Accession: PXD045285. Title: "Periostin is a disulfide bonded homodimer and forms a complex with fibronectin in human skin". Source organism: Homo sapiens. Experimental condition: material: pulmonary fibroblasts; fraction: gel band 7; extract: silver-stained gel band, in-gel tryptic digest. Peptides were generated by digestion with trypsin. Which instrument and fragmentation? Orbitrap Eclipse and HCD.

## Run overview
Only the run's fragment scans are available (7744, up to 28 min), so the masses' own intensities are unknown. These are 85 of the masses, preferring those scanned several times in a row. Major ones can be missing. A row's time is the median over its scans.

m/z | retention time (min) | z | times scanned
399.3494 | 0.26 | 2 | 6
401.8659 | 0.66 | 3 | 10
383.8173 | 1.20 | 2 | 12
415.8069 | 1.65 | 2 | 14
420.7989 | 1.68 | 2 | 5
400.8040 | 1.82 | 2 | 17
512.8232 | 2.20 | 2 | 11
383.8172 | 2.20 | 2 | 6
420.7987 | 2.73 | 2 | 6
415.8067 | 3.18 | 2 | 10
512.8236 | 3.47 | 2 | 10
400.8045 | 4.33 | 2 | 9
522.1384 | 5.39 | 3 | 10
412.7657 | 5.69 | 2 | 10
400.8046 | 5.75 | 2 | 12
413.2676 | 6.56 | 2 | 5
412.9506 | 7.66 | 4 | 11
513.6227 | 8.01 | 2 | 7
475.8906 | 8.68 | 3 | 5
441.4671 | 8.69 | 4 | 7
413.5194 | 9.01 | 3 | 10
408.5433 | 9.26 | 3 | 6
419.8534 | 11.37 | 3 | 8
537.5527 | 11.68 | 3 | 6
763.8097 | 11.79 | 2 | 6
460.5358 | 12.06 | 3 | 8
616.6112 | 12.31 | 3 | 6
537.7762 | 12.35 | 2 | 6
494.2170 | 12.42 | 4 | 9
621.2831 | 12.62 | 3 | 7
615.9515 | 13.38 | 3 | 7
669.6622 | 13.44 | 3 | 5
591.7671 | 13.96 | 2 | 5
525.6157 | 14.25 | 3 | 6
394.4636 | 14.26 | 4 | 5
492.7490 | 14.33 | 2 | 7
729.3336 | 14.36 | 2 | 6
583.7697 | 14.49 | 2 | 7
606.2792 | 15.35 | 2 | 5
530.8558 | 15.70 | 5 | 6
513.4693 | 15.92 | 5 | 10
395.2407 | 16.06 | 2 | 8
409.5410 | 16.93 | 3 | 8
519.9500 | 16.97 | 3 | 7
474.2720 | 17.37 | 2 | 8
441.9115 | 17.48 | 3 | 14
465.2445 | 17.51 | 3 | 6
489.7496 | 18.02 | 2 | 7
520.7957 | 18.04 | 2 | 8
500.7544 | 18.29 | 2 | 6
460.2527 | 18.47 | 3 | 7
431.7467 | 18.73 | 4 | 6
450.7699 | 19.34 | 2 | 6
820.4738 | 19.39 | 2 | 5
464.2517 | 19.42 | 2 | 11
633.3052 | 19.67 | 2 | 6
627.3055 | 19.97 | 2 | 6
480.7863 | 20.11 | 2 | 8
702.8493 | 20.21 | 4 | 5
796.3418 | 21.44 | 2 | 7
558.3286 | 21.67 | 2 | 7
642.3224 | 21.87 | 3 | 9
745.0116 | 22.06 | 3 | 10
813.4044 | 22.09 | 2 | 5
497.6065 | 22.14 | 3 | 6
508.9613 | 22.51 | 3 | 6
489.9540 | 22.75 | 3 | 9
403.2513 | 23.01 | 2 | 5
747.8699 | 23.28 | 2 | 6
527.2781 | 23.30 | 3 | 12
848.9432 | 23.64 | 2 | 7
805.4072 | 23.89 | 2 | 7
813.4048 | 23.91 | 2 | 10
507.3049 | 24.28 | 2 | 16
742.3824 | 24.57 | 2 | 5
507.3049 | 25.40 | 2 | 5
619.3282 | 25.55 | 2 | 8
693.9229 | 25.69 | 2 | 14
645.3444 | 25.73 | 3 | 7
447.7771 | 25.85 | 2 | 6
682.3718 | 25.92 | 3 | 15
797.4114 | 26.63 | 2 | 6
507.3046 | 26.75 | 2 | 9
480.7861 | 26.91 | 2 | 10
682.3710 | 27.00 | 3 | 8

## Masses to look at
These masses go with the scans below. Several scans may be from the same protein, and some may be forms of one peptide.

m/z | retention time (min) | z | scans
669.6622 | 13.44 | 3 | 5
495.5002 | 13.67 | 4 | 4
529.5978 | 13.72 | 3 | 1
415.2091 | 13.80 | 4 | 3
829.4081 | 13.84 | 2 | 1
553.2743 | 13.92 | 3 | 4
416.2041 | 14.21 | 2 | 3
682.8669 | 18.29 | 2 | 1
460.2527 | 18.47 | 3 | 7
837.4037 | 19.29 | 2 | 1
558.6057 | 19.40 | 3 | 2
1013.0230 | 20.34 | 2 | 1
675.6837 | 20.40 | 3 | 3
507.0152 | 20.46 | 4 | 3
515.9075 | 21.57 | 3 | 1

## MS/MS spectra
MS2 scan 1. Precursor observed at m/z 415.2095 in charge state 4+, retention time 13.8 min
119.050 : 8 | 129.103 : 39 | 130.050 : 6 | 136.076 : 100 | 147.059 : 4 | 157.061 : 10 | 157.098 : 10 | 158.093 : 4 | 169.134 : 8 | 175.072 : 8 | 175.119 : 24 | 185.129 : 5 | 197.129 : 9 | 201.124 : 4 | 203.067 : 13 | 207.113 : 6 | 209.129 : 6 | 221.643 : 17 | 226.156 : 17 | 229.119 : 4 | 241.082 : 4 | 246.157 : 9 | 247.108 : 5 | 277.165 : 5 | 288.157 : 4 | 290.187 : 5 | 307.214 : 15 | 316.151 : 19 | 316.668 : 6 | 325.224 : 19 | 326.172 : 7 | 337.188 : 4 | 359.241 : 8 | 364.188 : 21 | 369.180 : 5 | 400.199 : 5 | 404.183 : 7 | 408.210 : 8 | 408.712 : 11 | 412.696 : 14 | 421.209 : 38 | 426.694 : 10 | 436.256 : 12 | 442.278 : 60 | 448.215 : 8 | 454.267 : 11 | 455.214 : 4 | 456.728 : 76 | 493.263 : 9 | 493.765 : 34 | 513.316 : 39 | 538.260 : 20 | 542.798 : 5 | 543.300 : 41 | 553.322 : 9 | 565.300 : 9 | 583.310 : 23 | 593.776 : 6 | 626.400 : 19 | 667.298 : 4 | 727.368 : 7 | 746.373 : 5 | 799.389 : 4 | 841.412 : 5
Identified fragments: 246.157 is y2, 727.368 is y6, 364.188 is y6++, 841.412 is y7, 421.209 is y7++, 456.728 is y8++, 538.260 is y9++, 667.298 is y11++, 226.156 is b2, 325.224 is b3, 454.267 is b4, 583.310 is b5, 746.373 is b6, 412.696 is y7-NH3++, 448.215 is y8-NH3++, 593.776 is y10-H2O++, 209.129 is b2-NH3, 307.214 is b3-H2O, 436.256 is b4-H2O, 565.300 is b5-H2O, 169.134 is internal PV-CO, 185.129 is internal LA, 197.129 is internal PV, 201.124 is internal VE-CO, 229.119 is internal VE, 326.172 is internal PVE, 455.214 is internal PVEE, 136.076 is imm Y
Likeliest peptide: KPVEEYANC(cam)HLARA
Estimated probability: 99%

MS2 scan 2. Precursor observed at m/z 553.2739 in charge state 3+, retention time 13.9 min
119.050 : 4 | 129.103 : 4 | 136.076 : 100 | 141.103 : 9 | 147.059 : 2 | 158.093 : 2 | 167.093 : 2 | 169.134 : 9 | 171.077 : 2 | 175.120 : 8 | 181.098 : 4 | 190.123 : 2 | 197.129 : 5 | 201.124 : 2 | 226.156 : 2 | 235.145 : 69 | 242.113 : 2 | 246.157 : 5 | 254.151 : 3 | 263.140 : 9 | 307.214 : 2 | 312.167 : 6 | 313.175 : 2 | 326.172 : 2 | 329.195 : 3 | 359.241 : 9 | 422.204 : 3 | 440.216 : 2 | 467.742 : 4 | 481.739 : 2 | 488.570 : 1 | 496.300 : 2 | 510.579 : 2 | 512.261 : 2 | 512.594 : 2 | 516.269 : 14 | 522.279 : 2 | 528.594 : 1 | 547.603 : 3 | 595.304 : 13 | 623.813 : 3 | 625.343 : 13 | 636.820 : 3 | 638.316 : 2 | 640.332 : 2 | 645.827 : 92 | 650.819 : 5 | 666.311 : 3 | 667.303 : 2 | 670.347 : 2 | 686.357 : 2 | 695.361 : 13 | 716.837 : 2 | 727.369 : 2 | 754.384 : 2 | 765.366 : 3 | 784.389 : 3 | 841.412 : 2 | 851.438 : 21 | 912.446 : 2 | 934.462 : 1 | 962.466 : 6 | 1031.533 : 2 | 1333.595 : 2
Same neutral mass as scan 1, in a different charge state and at about the same time. Recurring here: scan 1's b2, y2, y6, y7 and y11++.
Identified fragments: 246.157 is y2, 727.369 is y6, 841.412 is y7, 912.446 is y8, 1333.595 is y11, 667.303 is y11++, 716.837 is y12++, 765.366 is y13++, 510.579 is y13+++, 226.156 is b2, 307.214 is b3-H2O, 547.603 is precursor-NH3+++, 326.172 is internal PVE, 136.076 is imm Y
Likeliest peptide: KPVEEYANC(cam)HLARA
Estimated probability: 75%
Other contenders: none of these (25%)

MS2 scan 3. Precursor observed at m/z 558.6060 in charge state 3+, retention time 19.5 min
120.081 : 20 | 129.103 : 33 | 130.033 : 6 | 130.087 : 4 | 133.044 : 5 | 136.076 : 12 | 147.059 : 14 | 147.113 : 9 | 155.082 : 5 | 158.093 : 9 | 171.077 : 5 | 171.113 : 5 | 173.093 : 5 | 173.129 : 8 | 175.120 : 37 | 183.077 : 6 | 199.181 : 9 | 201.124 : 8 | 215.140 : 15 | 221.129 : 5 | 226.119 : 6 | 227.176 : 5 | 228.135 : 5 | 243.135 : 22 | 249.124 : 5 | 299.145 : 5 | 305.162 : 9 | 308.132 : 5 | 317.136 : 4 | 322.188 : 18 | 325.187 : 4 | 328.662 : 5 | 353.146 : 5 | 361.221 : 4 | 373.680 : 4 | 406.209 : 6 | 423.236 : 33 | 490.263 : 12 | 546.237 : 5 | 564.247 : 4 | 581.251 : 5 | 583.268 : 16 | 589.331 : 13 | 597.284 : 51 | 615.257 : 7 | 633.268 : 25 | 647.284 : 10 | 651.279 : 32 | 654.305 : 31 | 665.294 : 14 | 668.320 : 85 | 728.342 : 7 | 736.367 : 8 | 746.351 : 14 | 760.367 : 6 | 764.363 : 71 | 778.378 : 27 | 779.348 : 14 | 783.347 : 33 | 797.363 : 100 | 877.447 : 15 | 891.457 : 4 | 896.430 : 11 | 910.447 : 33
Identified fragments: 175.120 is y1, 322.188 is y2, 423.236 is y3, 597.284 is y4, 299.145 is y4++, 668.320 is y5, 797.363 is y6, 910.447 is y7, 564.247 is b5, 651.279 is b6, 764.363 is b7, 877.447 is b8, 158.093 is y1-NH3, 305.162 is y2-NH3, 406.209 is y3-NH3, 779.348 is y6-H2O, 546.237 is b5-H2O, 633.268 is b6-H2O, 317.136 is b6-H2O++, 746.351 is b7-H2O, 373.680 is b7-H2O++, 736.367 is a7, 173.129 is internal SL-CO, 199.181 is internal LL-CO, 201.124 is internal SL, 215.140 is internal LE-CO, 221.129 is internal TF-CO, 227.176 is internal LL, 243.135 is internal LE, 249.124 is internal TF, 120.081 is imm F, 133.044 is imm C(cam)
Likeliest peptide: KC(cam)STSSLLEAC(pam)TFR
Estimated probability: 90%

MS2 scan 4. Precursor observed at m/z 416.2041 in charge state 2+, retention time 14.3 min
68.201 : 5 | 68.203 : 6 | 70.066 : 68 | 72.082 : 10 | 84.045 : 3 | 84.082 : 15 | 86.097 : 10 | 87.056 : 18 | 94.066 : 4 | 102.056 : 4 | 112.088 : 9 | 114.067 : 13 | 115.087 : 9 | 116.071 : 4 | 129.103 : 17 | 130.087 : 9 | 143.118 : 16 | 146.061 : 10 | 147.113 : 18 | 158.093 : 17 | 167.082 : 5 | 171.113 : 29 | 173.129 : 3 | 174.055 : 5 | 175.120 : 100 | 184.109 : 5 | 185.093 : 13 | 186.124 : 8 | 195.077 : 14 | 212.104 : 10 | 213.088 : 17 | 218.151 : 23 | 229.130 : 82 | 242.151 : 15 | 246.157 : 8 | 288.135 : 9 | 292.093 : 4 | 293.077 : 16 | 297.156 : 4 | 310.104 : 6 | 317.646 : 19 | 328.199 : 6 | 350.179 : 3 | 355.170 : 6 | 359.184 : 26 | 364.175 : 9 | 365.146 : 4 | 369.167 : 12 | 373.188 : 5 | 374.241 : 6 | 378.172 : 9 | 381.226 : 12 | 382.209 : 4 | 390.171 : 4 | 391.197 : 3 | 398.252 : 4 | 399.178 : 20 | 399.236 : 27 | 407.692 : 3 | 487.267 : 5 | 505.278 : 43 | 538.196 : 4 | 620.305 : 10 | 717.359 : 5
Identified fragments: 147.113 is y1, 218.151 is y2, 505.278 is y4, 620.305 is y5, 717.359 is y6, 359.184 is y6++, 212.104 is b2, 129.103 is y1-H2O, 130.087 is y1-NH3, 391.197 is y3-NH3, 487.267 is y4-H2O, 350.179 is y6-H2O++, 195.077 is b2-NH3, 310.104 is b3-NH3, 87.056 is a1, 184.109 is a2, 407.692 is precursor-NH3++, 70.066 is imm P, 84.082 is imm K-NH3
Likeliest peptide: NPDPW(kyn)AK
Estimated probability: 90%

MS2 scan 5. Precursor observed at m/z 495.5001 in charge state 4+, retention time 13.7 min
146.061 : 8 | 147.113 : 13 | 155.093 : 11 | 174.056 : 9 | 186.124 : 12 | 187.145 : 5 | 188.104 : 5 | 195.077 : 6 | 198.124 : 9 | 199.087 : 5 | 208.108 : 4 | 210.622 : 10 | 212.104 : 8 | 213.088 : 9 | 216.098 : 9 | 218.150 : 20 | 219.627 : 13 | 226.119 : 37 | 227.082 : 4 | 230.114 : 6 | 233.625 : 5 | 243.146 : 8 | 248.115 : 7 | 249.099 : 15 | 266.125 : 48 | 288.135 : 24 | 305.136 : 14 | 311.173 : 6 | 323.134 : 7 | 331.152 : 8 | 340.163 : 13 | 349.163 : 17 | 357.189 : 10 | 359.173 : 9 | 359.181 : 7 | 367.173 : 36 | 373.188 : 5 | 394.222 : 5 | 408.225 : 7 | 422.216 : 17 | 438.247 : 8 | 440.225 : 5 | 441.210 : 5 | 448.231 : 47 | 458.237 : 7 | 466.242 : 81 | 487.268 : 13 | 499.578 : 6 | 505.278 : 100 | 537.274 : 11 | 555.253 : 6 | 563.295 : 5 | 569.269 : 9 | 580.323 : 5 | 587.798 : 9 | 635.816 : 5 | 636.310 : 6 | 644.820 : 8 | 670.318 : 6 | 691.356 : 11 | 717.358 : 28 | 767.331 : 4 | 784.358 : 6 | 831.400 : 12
Compared with scan 4, the neutral mass is about 1147.58 Da heavier. Recurring here: that scan's y1, y2, y4, y6 and y6++.
Identified fragments: 147.113 is y1, 218.150 is y2, 408.225 is y3, 505.278 is y4, 717.358 is y6, 359.181 is y6++, 831.400 is y7, 537.274 is y10++, 587.798 is y11++, 644.820 is y12++, 266.125 is b2, 367.173 is b3, 466.242 is b4, 233.625 is b4++, 563.295 is b5, 691.356 is b6, 487.268 is y4-H2O, 635.816 is y12-H2O++, 636.310 is y12-NH3++, 248.115 is b2-H2O, 249.099 is b2-NH3, 349.163 is b3-H2O, 448.231 is b4-H2O, 438.247 is a4, 186.124 is internal GK, 188.104 is internal NT-CO, 198.124 is internal PQ-CO, 212.104 is internal NP, 213.088 is internal PD, 216.098 is internal NT, 226.119 is internal PQ, 230.114 is internal QT, 243.146 is internal KN, 288.135 is internal PW(kyn), 340.163 is internal PQN, 357.189 is internal GGKN, 359.173 is internal PW(kyn)A, 441.210 is internal PQNT, 555.253 is internal PQNTGG
Likeliest peptide: HQTVPQNTGGKNPDPW(kyn)AK
Estimated probability: 90%

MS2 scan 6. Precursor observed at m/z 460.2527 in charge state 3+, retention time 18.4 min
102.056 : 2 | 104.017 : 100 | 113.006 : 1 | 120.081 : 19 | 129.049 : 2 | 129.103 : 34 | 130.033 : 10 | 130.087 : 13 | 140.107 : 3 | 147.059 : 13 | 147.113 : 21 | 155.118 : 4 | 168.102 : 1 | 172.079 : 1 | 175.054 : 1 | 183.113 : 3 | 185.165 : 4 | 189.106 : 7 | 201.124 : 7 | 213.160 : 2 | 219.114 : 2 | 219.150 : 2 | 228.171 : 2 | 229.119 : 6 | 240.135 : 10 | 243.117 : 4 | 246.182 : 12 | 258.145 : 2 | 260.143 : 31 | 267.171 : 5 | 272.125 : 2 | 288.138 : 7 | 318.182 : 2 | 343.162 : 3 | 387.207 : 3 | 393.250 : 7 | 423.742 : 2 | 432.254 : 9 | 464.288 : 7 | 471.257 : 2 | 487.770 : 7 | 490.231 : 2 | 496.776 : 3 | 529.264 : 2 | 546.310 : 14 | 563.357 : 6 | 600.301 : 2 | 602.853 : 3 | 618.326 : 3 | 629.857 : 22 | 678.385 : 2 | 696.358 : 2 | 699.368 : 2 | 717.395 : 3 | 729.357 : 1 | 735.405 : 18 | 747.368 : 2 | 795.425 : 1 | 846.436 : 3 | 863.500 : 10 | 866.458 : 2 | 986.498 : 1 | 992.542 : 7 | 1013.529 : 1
Identified fragments: 147.113 is y1, 246.182 is y2, 393.250 is y3, 464.288 is y4, 563.357 is y5, 678.385 is y6, 735.405 is y7, 863.500 is y8, 432.254 is y8++, 992.542 is y9, 496.776 is y9++, 546.310 is y10++, 602.853 is y11++, 288.138 is b2, 387.207 is b3, 986.498 is b9, 129.103 is y1-H2O, 130.087 is y1-NH3, 228.171 is y2-H2O, 717.395 is y7-H2O, 423.742 is y8-NH3++, 487.770 is y9-H2O++, 147.059 is a1, 260.143 is a2, 185.165 is internal LV-CO, 201.124 is internal VE-CO, 213.160 is internal LV, 219.114 is internal AF, 229.119 is internal VE, 240.135 is internal EK-H2O, 258.145 is internal EK, 272.125 is internal GDV, 318.182 is internal VAF, 343.162 is internal GDVA, 102.056 is imm E, 120.081 is imm F
Likeliest peptide: C(pam)LVEKGDVAFVK
Estimated probability: 90%

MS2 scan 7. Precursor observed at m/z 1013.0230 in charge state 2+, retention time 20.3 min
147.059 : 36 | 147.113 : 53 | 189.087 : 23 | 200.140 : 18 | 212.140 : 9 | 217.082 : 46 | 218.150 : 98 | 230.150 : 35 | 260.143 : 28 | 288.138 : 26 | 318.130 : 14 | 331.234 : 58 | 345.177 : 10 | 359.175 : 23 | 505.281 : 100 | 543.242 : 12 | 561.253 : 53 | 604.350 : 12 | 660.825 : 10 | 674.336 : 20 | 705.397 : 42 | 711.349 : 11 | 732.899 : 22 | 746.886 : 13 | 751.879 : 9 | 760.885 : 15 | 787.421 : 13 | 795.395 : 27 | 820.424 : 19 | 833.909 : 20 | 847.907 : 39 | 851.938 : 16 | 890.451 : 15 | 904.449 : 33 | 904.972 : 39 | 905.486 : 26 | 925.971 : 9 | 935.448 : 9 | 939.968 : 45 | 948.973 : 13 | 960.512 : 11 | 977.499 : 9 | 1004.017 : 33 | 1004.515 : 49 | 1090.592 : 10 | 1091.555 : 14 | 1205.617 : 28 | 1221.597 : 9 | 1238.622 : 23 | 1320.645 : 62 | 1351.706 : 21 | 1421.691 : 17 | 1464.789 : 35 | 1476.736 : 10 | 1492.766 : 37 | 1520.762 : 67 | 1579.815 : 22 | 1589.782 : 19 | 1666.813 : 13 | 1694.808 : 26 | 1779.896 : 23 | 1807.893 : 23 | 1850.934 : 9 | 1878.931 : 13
Identified fragments: 147.113 is y1, 218.150 is y2, 331.234 is y3, 505.281 is y4, 604.350 is y5, 705.397 is y6, 820.424 is y7, 935.448 is y8, 1091.555 is y9, 1238.622 is y10, 1351.706 is y11, 1464.789 is y12, 732.899 is y12++, 1579.815 is y13, 217.082 is b2, 318.130 is b3, 561.253 is b5, 674.336 is b6, 787.421 is b7, 1090.592 is b9, 1205.617 is b10, 1320.645 is b11, 660.825 is b11++, 1421.691 is b12, 711.349 is b12++, 1520.762 is b13, 760.885 is b13++, 1694.808 is b14, 847.907 is b14++, 1807.893 is b15, 904.449 is b15++, 1878.931 is b16, 939.968 is b16++, 200.140 is y2-H2O, 1221.597 is y10-NH3, 543.242 is b5-H2O, 751.879 is b13-H2O++, 189.087 is a2, 1492.766 is a13, 1666.813 is a14, 1779.896 is a15, 1850.934 is a16, 1004.017 is precursor-H2O++, 1004.515 is precursor-NH3++, 212.140 is internal TK-H2O, 230.150 is internal TK, 260.143 is internal C(pam)L-CO, 288.138 is internal C(pam)L, 345.177 is internal TKD, 359.175 is internal C(pam)LA
Likeliest peptide: SETKDLLFRDDTVC(pam)LAK
Estimated probability: 90%

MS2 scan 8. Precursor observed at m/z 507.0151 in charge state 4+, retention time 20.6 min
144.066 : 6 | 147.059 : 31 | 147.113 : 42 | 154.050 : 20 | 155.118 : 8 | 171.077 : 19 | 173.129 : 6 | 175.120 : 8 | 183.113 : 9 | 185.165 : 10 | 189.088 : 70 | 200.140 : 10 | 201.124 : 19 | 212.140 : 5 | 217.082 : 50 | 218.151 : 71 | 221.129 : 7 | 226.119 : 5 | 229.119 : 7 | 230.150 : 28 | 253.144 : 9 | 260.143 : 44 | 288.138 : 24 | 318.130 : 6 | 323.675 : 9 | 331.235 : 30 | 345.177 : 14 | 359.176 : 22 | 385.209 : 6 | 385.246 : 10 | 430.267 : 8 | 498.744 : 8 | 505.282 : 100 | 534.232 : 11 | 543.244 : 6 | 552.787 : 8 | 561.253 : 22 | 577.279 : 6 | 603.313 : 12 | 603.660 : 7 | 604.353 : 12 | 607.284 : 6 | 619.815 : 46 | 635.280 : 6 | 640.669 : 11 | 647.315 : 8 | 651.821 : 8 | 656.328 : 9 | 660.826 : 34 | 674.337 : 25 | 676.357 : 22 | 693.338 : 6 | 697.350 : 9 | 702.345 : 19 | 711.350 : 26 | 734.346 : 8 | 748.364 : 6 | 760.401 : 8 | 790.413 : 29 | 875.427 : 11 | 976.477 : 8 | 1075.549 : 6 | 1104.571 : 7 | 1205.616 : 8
Same neutral mass as scan 7, in a different charge state and at about the same time. Recurring here: scan 7's b10, b11++, b12++, y1, y2, y3, y4 and y5.
Identified fragments: 147.113 is y1, 218.151 is y2, 331.235 is y3, 505.282 is y4, 253.144 is y4++, 604.353 is y5, 619.815 is y10++, 676.357 is y11++, 790.413 is y13++, 603.660 is y15+++, 217.082 is b2, 318.130 is b3, 561.253 is b5, 674.337 is b6, 1205.616 is b10, 603.313 is b10++, 660.826 is b11++, 711.350 is b12++, 200.140 is y2-H2O, 201.124 is y2-NH3, 543.244 is b5-H2O, 656.328 is b6-H2O, 385.209 is b7-H2O++, 651.821 is b11-H2O++, 702.345 is b12-H2O++, 189.088 is a2, 212.140 is internal TK-H2O, 229.119 is internal DL, 230.150 is internal TK, 260.143 is internal C(pam)L-CO, 288.138 is internal C(pam)L, 345.177 is internal TKD, 359.176 is internal C(pam)LA, 534.232 is internal FRDD
Likeliest peptide: SETKDLLFRDDTVC(pam)LAK
Estimated probability: 90%

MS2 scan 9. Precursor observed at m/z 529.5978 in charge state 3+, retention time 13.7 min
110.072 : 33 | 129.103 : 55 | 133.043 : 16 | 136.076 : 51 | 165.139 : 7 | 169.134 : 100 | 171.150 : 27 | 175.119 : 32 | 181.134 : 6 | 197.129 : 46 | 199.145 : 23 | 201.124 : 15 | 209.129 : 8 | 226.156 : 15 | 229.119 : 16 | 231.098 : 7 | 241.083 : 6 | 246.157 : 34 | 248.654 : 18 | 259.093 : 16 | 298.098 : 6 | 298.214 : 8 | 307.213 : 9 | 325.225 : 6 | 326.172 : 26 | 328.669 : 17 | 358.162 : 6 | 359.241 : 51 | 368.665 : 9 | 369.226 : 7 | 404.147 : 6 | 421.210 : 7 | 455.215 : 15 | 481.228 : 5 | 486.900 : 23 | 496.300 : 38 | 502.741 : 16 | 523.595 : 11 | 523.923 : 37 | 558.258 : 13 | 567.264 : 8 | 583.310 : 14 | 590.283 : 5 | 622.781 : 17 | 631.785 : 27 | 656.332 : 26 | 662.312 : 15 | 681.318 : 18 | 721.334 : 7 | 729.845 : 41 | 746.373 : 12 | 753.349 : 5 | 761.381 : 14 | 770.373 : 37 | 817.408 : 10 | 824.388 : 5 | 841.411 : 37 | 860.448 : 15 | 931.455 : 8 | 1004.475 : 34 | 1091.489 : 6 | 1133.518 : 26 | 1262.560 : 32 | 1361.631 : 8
Relative to scan 1, this peptide measures about 71.04 Da lighter. Shared peaks include that scan's b2, b3, b5 and b6. Moved by the same mass, divided by the ion's charge: scan 1's y2 to 175.119 (y1 here), y6 to 656.332 (y5 here), y6++ to 328.669 (y5++ here), y7 to 770.373 (y6 here), y8++ to 421.210 (y7++ here).
Identified fragments: 175.119 is y1, 246.157 is y2, 359.241 is y3, 496.300 is y4, 248.654 is y4++, 656.332 is y5, 328.669 is y5++, 770.373 is y6, 841.411 is y7, 421.210 is y7++, 1004.475 is y8, 502.741 is y8++, 1133.518 is y9, 567.264 is y9++, 1262.560 is y10, 631.785 is y10++, 1361.631 is y11, 681.318 is y11++, 729.845 is y12++, 486.900 is y12+++, 226.156 is b2, 325.225 is b3, 583.310 is b5, 746.373 is b6, 817.408 is b7, 931.455 is b8, 1091.489 is b9, 753.349 is y6-NH3, 824.388 is y7-NH3, 558.258 is y9-H2O++, 622.781 is y10-H2O++, 721.334 is y12-NH3++, 209.129 is b2-NH3, 307.213 is b3-H2O, 662.312 is b11-H2O++, 523.595 is precursor-H2O+++, 523.923 is precursor-NH3+++, 169.134 is internal PV-CO, 197.129 is internal PV, 201.124 is internal VE-CO, 229.119 is internal VE, 231.098 is internal EE-CO, 241.083 is internal EE-H2O, 259.093 is internal EE, 298.098 is internal C(cam)H, 326.172 is internal PVE, 358.162 is internal VEE, 455.215 is internal PVEE, 110.072 is imm H, 133.043 is imm C(cam), 136.076 is imm Y
Likeliest peptide: KPVEEYANC(cam)HLAR
Estimated probability: 99%

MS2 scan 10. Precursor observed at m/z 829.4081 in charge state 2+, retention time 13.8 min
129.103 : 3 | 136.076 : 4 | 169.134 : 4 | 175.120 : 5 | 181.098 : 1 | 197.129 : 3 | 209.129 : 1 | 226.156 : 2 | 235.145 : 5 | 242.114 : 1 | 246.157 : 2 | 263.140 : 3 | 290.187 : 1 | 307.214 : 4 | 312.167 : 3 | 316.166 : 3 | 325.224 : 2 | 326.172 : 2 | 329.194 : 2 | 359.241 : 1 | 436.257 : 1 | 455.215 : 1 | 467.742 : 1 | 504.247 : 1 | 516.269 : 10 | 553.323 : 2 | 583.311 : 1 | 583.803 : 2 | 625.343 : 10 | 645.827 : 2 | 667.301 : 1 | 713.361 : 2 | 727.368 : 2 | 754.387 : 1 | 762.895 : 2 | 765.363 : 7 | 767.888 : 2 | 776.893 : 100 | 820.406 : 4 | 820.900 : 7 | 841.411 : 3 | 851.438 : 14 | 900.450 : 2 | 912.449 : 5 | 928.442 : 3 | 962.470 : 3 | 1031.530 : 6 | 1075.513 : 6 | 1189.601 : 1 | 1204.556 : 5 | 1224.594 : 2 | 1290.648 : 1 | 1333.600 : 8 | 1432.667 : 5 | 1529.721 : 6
Same neutral mass as scan 1, in a different charge state and at about the same time. The peaks in common include that scan's b2, b3, b5, y2, y6, y7 and y11++.
Identified fragments: 246.157 is y2, 727.368 is y6, 841.411 is y7, 912.449 is y8, 1075.513 is y9, 1204.556 is y10, 1333.600 is y11, 667.301 is y11++, 1432.667 is y12, 1529.721 is y13, 765.363 is y13++, 226.156 is b2, 325.224 is b3, 583.311 is b5, 209.129 is b2-NH3, 307.214 is b3-H2O, 436.257 is b4-H2O, 820.406 is precursor-H2O++, 820.900 is precursor-NH3++, 326.172 is internal PVE, 455.215 is internal PVEE, 136.076 is imm Y
Likeliest peptide: KPVEEYANC(cam)HLARA
Estimated probability: 99%

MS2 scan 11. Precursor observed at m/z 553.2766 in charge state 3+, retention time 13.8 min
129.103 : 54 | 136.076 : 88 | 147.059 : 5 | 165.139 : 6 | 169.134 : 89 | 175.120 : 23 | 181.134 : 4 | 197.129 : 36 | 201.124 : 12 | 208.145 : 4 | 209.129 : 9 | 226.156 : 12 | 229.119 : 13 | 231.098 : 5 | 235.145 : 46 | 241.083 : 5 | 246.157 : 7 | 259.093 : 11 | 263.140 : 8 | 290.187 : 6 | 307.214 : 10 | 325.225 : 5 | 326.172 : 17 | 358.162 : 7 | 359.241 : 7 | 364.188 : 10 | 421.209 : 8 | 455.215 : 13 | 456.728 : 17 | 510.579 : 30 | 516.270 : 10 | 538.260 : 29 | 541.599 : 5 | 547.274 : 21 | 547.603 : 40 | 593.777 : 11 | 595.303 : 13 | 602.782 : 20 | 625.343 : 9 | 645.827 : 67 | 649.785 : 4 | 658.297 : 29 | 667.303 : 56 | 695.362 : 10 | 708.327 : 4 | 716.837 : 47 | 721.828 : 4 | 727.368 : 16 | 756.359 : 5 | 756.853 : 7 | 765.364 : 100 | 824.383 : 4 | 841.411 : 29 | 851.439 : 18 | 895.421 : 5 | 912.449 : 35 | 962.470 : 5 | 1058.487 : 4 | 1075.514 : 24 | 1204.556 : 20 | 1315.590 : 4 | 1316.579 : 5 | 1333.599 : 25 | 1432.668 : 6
The same neutral mass as scan 1, in a different charge state and at about the same time. Shared peaks include that scan's y2, y6, y6++, y7, y7++, y8++, y9++ and y11++.
Identified fragments: 246.157 is y2, 727.368 is y6, 364.188 is y6++, 841.411 is y7, 421.209 is y7++, 912.449 is y8, 456.728 is y8++, 1075.514 is y9, 538.260 is y9++, 1204.556 is y10, 602.782 is y10++, 1333.599 is y11, 667.303 is y11++, 1432.668 is y12, 716.837 is y12++, 765.364 is y13++, 510.579 is y13+++, 226.156 is b2, 325.225 is b3, 824.383 is y7-NH3, 895.421 is y8-NH3, 1058.487 is y9-NH3, 593.777 is y10-H2O++, 1315.590 is y11-H2O, 1316.579 is y11-NH3, 658.297 is y11-H2O++, 708.327 is y12-NH3++, 756.359 is y13-H2O++, 756.853 is y13-NH3++, 208.145 is b2-H2O, 209.129 is b2-NH3, 307.214 is b3-H2O, 547.274 is precursor-H2O+++, 547.603 is precursor-NH3+++, 169.134 is internal PV-CO, 197.129 is internal PV, 201.124 is internal VE-CO, 229.119 is internal VE, 231.098 is internal EE-CO, 241.083 is internal EE-H2O, 259.093 is internal EE, 326.172 is internal PVE, 358.162 is internal VEE, 455.215 is internal PVEE, 136.076 is imm Y
Likeliest peptide: KPVEEYANC(cam)HLARA
Estimated probability: 99%

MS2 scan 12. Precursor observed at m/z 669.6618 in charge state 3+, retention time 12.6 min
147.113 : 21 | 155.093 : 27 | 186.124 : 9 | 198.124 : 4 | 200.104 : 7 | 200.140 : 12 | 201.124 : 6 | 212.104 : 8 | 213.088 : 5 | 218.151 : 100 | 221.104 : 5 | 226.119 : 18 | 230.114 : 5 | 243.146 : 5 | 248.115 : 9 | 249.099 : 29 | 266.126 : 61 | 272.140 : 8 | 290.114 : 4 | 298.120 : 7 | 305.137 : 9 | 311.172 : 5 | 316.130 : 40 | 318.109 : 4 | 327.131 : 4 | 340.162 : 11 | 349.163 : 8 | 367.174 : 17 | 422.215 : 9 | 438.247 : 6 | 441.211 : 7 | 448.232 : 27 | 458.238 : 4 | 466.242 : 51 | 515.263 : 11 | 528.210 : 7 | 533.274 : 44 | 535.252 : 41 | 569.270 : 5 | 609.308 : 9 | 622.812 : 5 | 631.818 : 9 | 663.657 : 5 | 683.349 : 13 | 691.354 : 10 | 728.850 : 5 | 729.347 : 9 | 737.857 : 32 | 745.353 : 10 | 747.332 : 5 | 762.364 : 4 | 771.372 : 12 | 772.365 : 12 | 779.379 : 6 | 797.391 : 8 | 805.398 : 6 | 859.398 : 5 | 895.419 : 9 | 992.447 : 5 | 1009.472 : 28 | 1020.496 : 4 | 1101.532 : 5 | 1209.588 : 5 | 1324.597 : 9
Compared with scan 5, this peptide measures about 27.99 Da heavier. Recurring here: that scan's b2, b3, b4, b6, y1 and y2. Shifted by that mass: scan 5's y4 to 533.274, y6 to 745.353, y7 to 859.398.
Identified fragments: 147.113 is y1, 218.151 is y2, 533.274 is y4, 745.353 is y6, 859.398 is y7, 1101.532 is y10, 771.372 is y14++, 266.126 is b2, 367.174 is b3, 466.242 is b4, 691.354 is b6, 805.398 is b7, 1020.496 is b10, 631.818 is b12++, 737.857 is b14++, 895.419 is b16++, 200.140 is y2-H2O, 201.124 is y2-NH3, 515.263 is y4-H2O, 762.364 is y14-H2O++, 248.115 is b2-H2O, 249.099 is b2-NH3, 349.163 is b3-H2O, 448.232 is b4-H2O, 622.812 is b12-H2O++, 728.850 is b14-H2O++, 729.347 is b14-NH3++, 438.247 is a4, 663.657 is precursor-H2O+++, 186.124 is internal GK, 198.124 is internal PQ-CO, 212.104 is internal NP, 213.088 is internal PD, 226.119 is internal PQ, 230.114 is internal QT, 243.146 is internal KN, 290.114 is internal W(diox)A, 316.130 is internal PW(diox), 327.131 is internal NPD, 340.162 is internal PQN, 441.211 is internal PQNT, 528.210 is internal PDPW(diox)
Likeliest peptide: HQTVPQNTGGKNPDPW(diox)AK
Estimated probability: 90%

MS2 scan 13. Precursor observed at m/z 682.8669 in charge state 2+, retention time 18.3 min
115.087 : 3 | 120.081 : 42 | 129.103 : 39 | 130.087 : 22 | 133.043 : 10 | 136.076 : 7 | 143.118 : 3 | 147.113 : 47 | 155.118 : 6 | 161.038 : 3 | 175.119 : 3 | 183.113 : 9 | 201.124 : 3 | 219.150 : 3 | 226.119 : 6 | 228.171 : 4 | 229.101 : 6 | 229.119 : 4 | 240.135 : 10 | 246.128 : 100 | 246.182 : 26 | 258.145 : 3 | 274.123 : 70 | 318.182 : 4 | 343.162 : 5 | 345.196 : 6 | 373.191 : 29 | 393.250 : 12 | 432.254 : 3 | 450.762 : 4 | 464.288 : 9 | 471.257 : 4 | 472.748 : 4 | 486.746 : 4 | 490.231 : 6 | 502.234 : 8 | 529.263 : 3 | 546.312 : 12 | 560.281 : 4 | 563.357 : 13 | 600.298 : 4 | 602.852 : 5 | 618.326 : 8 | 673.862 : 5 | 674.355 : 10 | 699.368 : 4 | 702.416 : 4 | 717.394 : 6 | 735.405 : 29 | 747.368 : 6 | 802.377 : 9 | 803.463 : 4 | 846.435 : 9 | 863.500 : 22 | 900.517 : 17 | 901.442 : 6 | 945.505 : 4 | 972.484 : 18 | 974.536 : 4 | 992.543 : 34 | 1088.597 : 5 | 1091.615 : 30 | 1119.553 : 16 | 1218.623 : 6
Compared with scan 6, the neutral mass is about 14.02 Da lighter. The peaks in common include that scan's y4, y5, y7, y8, y8++, y9, y10++ and y11++. Shifted by that mass: that scan's b2 to 274.123, b3 to 373.191, b9 to 972.484.
Identified fragments: 147.113 is y1, 246.182 is y2, 393.250 is y3, 464.288 is y4, 563.357 is y5, 735.405 is y7, 863.500 is y8, 432.254 is y8++, 992.543 is y9, 1091.615 is y10, 546.312 is y10++, 602.852 is y11++, 274.123 is b2, 373.191 is b3, 502.234 is b4, 802.377 is b7, 901.442 is b8, 972.484 is b9, 486.746 is b9++, 1119.553 is b10, 560.281 is b10++, 1218.623 is b11, 129.103 is y1-H2O, 130.087 is y1-NH3, 228.171 is y2-H2O, 717.394 is y7-H2O, 974.536 is y9-H2O, 133.043 is a1, 246.128 is a2, 345.196 is a3, 673.862 is precursor-H2O++, 674.355 is precursor-NH3++, 201.124 is internal VE-CO, 229.119 is internal VE, 240.135 is internal EK-H2O, 258.145 is internal EK, 318.182 is internal VAF, 343.162 is internal GDVA, 120.081 is imm F
Likeliest peptide: C(cam)LVEKGDVAFVK
Estimated probability: 99%

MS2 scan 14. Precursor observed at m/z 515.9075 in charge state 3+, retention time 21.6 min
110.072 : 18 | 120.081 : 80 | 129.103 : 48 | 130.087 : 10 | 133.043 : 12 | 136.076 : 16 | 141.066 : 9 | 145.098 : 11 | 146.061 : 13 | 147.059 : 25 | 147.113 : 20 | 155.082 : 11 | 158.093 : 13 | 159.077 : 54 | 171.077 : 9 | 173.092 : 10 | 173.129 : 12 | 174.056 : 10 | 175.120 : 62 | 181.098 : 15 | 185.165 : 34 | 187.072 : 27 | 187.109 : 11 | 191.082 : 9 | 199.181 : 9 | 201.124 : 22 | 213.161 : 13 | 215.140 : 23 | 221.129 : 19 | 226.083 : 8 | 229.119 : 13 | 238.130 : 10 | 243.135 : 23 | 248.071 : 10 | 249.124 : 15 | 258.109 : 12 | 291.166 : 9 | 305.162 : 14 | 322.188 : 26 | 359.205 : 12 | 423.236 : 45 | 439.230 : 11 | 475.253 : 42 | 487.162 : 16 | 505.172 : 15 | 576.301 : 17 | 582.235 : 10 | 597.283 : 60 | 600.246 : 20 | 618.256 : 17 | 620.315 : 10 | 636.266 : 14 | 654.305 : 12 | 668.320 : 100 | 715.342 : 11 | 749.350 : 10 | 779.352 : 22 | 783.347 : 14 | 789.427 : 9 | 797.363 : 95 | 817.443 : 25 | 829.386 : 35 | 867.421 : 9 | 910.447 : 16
Relative to scan 3, this peptide measures about 128.10 Da lighter. The peaks in common include scan 3's y1, y2, y3, y4, y5, y6 and y7. Moved by the same mass: that scan's b7 to 636.266 (b6 here), b8 to 749.350 (b7 here).
Identified fragments: 175.120 is y1, 322.188 is y2, 423.236 is y3, 597.283 is y4, 668.320 is y5, 797.363 is y6, 910.447 is y7, 248.071 is b2, 636.266 is b6, 749.350 is b7, 158.093 is y1-NH3, 305.162 is y2-NH3, 779.352 is y6-H2O, 505.172 is b5-H2O, 618.256 is b6-H2O, 133.043 is a1, 173.129 is internal SL-CO, 201.124 is internal SL, 215.140 is internal LE-CO, 221.129 is internal TF-CO, 243.135 is internal LE, 249.124 is internal TF, 120.081 is imm F
Likeliest peptide: C(cam)STSSLLEAC(pam)TFR
Estimated probability: 90%

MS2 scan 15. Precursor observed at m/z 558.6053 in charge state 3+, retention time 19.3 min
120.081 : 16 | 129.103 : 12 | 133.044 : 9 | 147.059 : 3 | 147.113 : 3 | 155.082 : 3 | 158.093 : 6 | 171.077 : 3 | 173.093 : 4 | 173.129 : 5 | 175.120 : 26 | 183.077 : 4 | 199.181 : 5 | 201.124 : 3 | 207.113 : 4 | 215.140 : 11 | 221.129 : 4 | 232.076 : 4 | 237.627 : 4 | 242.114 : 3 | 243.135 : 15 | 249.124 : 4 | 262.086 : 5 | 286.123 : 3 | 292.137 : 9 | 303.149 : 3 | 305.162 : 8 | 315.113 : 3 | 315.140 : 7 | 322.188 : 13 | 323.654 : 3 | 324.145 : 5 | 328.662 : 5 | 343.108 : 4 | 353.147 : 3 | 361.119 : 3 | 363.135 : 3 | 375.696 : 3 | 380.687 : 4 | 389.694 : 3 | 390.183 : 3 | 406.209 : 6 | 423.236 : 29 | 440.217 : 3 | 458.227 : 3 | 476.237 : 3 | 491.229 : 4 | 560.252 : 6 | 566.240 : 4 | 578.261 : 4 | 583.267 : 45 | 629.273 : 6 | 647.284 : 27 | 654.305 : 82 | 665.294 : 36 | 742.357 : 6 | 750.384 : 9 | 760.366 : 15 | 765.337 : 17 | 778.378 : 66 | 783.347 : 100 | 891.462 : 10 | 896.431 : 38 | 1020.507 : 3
The same precursor as scan 3 and at about the same time. A modification may sit on another residue here, which would move the fragments between the two sites. Shared peaks include that scan's y1, y2 and y3.
Identified fragments: 175.120 is y1, 322.188 is y2, 423.236 is y3, 583.267 is y4, 292.137 is y4++, 654.305 is y5, 783.347 is y6, 896.431 is y7, 303.149 is b2, 390.183 is b3, 491.229 is b4, 578.261 is b5, 665.294 is b6, 778.378 is b7, 389.694 is b7++, 891.462 is b8, 1020.507 is b9, 158.093 is y1-NH3, 305.162 is y2-NH3, 406.209 is y3-NH3, 566.240 is y4-NH3, 765.337 is y6-H2O, 286.123 is b2-NH3, 560.252 is b5-H2O, 647.284 is b6-H2O, 324.145 is b6-H2O++, 760.366 is b7-H2O, 380.687 is b7-H2O++, 750.384 is a7, 173.129 is internal SL-CO, 201.124 is internal SL, 215.140 is internal LE-CO, 221.129 is internal TF-CO, 232.076 is internal AC(cam), 243.135 is internal LE, 249.124 is internal TF, 262.086 is internal C(pam)S, 343.108 is internal EAC(cam)-H2O, 361.119 is internal EAC(cam), 363.135 is internal C(pam)ST, 120.081 is imm F, 133.044 is imm C(cam)
Likeliest peptide: KC(pam)STSSLLEAC(cam)TFR
Estimated probability: 75%
Other contenders: none of these (25%)

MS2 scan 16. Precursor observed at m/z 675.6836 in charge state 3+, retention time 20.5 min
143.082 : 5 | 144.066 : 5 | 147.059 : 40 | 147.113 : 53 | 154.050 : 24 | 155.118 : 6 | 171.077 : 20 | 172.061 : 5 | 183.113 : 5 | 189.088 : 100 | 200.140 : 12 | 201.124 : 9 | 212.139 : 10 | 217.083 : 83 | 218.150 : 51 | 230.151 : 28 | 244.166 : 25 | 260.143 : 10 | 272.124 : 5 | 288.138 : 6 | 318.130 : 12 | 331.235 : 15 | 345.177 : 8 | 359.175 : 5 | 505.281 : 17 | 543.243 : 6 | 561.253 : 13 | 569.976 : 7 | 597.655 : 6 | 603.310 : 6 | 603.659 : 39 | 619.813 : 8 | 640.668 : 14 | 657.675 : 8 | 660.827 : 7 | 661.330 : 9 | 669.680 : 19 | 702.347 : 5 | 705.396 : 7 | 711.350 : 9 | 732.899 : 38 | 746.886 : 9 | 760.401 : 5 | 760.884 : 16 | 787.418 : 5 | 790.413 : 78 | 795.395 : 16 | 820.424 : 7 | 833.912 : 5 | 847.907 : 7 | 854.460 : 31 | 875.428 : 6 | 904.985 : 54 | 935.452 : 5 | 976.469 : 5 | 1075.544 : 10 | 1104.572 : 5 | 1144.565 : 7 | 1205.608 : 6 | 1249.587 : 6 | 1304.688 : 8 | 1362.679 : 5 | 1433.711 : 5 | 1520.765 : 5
The same neutral mass as scan 8, at another charge and at about the same time. The peaks in common include scan 8's b12++, y1, y2, y3, y4, y10++, y13++ and y15+++.
Identified fragments: 147.113 is y1, 218.150 is y2, 331.235 is y3, 505.281 is y4, 705.396 is y6, 820.424 is y7, 935.452 is y8, 619.813 is y10++, 732.899 is y12++, 790.413 is y13++, 854.460 is y14++, 569.976 is y14+++, 904.985 is y15++, 603.659 is y15+++, 217.083 is b2, 318.130 is b3, 561.253 is b5, 787.418 is b7, 1205.608 is b10, 603.310 is b10++, 660.827 is b11++, 711.350 is b12++, 1520.765 is b13, 760.884 is b13++, 847.907 is b14++, 200.140 is y2-H2O, 201.124 is y2-NH3, 543.243 is b5-H2O, 272.124 is b5-H2O++, 702.347 is b12-H2O++, 189.088 is a2, 669.680 is precursor-H2O+++, 212.139 is internal TK-H2O, 230.151 is internal TK, 260.143 is internal C(pam)L-CO, 288.138 is internal C(pam)L, 345.177 is internal TKD, 359.175 is internal C(pam)LA, 661.330 is b11++ 13C
Likeliest peptide: SETKDLLFRDDTVC(pam)LAK
Estimated probability: 90%

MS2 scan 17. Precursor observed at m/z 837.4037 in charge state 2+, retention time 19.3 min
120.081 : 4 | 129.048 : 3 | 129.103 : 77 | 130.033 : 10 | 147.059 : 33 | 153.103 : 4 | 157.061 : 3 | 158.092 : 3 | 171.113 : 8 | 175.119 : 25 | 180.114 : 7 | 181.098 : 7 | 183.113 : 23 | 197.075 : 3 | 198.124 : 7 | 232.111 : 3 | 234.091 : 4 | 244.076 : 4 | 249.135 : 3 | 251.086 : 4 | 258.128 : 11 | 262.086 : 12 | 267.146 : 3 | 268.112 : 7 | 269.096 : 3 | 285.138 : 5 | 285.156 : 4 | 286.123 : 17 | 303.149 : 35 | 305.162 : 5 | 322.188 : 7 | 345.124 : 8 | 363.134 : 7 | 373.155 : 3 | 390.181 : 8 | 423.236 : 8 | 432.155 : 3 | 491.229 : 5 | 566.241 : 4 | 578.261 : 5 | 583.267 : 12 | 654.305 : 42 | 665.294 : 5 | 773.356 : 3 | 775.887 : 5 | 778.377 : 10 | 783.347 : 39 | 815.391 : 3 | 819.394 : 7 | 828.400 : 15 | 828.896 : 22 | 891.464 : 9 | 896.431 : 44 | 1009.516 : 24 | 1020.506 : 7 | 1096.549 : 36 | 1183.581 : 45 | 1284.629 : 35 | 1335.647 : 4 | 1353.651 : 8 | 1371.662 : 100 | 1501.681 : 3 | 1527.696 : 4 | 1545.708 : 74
Same neutral mass as scan 3, at another charge and at about the same time. A modification may sit on another residue here, which would move the fragments between the two sites. Shared peaks include scan 3's y1, y2 and y3.
Identified fragments: 175.119 is y1, 322.188 is y2, 423.236 is y3, 583.267 is y4, 654.305 is y5, 783.347 is y6, 896.431 is y7, 1009.516 is y8, 1096.549 is y9, 1183.581 is y10, 1284.629 is y11, 1371.662 is y12, 1545.708 is y13, 773.356 is y13++, 303.149 is b2, 390.181 is b3, 491.229 is b4, 578.261 is b5, 665.294 is b6, 778.377 is b7, 891.464 is b8, 1020.506 is b9, 158.092 is y1-NH3, 305.162 is y2-NH3, 566.241 is y4-NH3, 1353.651 is y12-H2O, 1527.696 is y13-H2O, 285.138 is b2-H2O, 286.123 is b2-NH3, 373.155 is b3-NH3, 828.400 is precursor-H2O++, 828.896 is precursor-NH3++, 234.091 is internal C(pam)S-CO, 244.076 is internal C(pam)S-H2O, 262.086 is internal C(pam)S, 345.124 is internal C(pam)ST-H2O, 363.134 is internal C(pam)ST, 120.081 is imm F
Likeliest peptide: KC(pam)STSSLLEAC(cam)TFR
Estimated probability: 90%

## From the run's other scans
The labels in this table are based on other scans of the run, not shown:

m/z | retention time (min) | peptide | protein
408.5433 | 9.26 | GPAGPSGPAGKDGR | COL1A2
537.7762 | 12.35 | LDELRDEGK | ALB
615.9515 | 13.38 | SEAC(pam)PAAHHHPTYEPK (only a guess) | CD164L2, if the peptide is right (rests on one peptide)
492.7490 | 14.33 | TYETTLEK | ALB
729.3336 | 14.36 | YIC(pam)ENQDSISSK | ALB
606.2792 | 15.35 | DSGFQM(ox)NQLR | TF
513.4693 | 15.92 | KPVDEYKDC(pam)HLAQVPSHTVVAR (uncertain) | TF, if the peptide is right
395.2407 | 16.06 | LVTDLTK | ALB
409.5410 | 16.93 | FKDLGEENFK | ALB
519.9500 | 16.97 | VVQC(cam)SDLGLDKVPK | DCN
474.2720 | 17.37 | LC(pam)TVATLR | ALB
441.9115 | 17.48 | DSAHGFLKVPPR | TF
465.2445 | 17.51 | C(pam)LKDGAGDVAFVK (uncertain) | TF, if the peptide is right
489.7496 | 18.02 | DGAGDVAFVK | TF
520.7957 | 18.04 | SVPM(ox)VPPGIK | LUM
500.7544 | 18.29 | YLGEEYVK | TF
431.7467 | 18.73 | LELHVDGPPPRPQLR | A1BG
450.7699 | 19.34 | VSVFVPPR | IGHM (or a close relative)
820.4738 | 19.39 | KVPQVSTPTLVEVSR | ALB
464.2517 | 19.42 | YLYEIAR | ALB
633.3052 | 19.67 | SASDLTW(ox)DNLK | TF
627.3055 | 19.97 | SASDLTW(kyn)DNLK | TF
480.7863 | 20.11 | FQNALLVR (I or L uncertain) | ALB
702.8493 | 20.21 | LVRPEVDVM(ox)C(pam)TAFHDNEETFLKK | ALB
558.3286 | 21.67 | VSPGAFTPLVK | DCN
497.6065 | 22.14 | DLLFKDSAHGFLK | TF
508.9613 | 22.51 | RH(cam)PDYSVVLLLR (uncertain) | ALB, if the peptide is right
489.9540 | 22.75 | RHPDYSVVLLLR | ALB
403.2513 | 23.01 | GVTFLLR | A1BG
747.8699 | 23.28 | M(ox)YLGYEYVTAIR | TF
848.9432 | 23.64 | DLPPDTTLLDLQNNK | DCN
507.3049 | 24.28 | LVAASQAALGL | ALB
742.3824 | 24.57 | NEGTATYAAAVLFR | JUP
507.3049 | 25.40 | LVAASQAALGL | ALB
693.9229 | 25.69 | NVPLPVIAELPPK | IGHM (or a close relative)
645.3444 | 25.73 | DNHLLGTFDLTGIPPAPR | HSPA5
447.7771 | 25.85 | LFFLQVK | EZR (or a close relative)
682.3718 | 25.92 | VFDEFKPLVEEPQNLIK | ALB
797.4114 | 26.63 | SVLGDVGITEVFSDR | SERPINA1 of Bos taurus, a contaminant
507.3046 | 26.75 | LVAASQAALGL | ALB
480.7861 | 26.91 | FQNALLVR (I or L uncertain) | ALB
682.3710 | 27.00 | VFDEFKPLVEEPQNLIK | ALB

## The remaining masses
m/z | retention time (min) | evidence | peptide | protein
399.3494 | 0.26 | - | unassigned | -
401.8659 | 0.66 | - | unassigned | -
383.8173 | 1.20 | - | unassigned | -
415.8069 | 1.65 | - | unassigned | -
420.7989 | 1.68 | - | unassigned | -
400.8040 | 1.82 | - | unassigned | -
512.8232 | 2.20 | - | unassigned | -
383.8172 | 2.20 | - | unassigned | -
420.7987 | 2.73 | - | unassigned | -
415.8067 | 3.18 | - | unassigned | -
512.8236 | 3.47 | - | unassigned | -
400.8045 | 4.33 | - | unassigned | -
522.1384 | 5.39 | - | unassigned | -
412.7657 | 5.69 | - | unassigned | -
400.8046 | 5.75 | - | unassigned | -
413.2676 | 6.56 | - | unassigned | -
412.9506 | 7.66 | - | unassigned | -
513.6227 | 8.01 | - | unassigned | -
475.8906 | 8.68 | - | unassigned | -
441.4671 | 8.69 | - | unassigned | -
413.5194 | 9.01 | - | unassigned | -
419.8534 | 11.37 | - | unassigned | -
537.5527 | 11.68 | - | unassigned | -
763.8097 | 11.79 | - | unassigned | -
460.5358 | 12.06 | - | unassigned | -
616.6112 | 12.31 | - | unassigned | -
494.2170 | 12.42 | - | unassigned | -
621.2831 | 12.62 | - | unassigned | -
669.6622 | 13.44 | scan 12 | HQTVPQNTGGKNPDPW(diox)AK | TF
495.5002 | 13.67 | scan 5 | HQTVPQNTGGKNPDPW(kyn)AK | TF
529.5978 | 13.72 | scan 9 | KPVEEYANC(cam)HLAR | TF
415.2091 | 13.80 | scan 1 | KPVEEYANC(cam)HLARA | TF
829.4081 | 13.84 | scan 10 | KPVEEYANC(cam)HLARA | TF
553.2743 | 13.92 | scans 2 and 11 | KPVEEYANC(cam)HLARA | TF
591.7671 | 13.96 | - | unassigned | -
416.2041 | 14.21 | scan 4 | NPDPW(kyn)AK | TF
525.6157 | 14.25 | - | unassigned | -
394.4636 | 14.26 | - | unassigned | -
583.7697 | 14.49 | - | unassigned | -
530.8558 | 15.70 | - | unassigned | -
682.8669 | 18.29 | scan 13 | C(cam)LVEKGDVAFVK | TF
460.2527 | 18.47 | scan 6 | C(pam)LVEKGDVAFVK | TF
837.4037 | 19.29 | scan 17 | KC(pam)STSSLLEAC(cam)TFR | TF
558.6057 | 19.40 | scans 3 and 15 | KC(cam)STSSLLEAC(pam)TFR | TF
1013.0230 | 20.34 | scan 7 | SETKDLLFRDDTVC(pam)LAK | TF
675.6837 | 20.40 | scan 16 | SETKDLLFRDDTVC(pam)LAK | TF
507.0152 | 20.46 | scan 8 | SETKDLLFRDDTVC(pam)LAK | TF
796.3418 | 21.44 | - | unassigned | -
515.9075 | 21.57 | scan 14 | C(cam)STSSLLEAC(pam)TFR | TF
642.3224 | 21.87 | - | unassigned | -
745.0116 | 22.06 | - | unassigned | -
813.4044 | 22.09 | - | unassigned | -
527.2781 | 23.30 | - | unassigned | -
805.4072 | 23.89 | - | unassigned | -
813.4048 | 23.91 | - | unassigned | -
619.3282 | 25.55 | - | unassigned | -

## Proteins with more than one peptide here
- Scans 1, 3, 4, 5, 6, 7, 8, 9, 10, 11, 12, 13, 14, 16 and 17: 8 peptides of Serotransferrin (TF, P02787). These scans cover residues 542-571, 588-601, 643-659 and 683-696 of its 698 residues. Scans 2 and 15 may belong here too.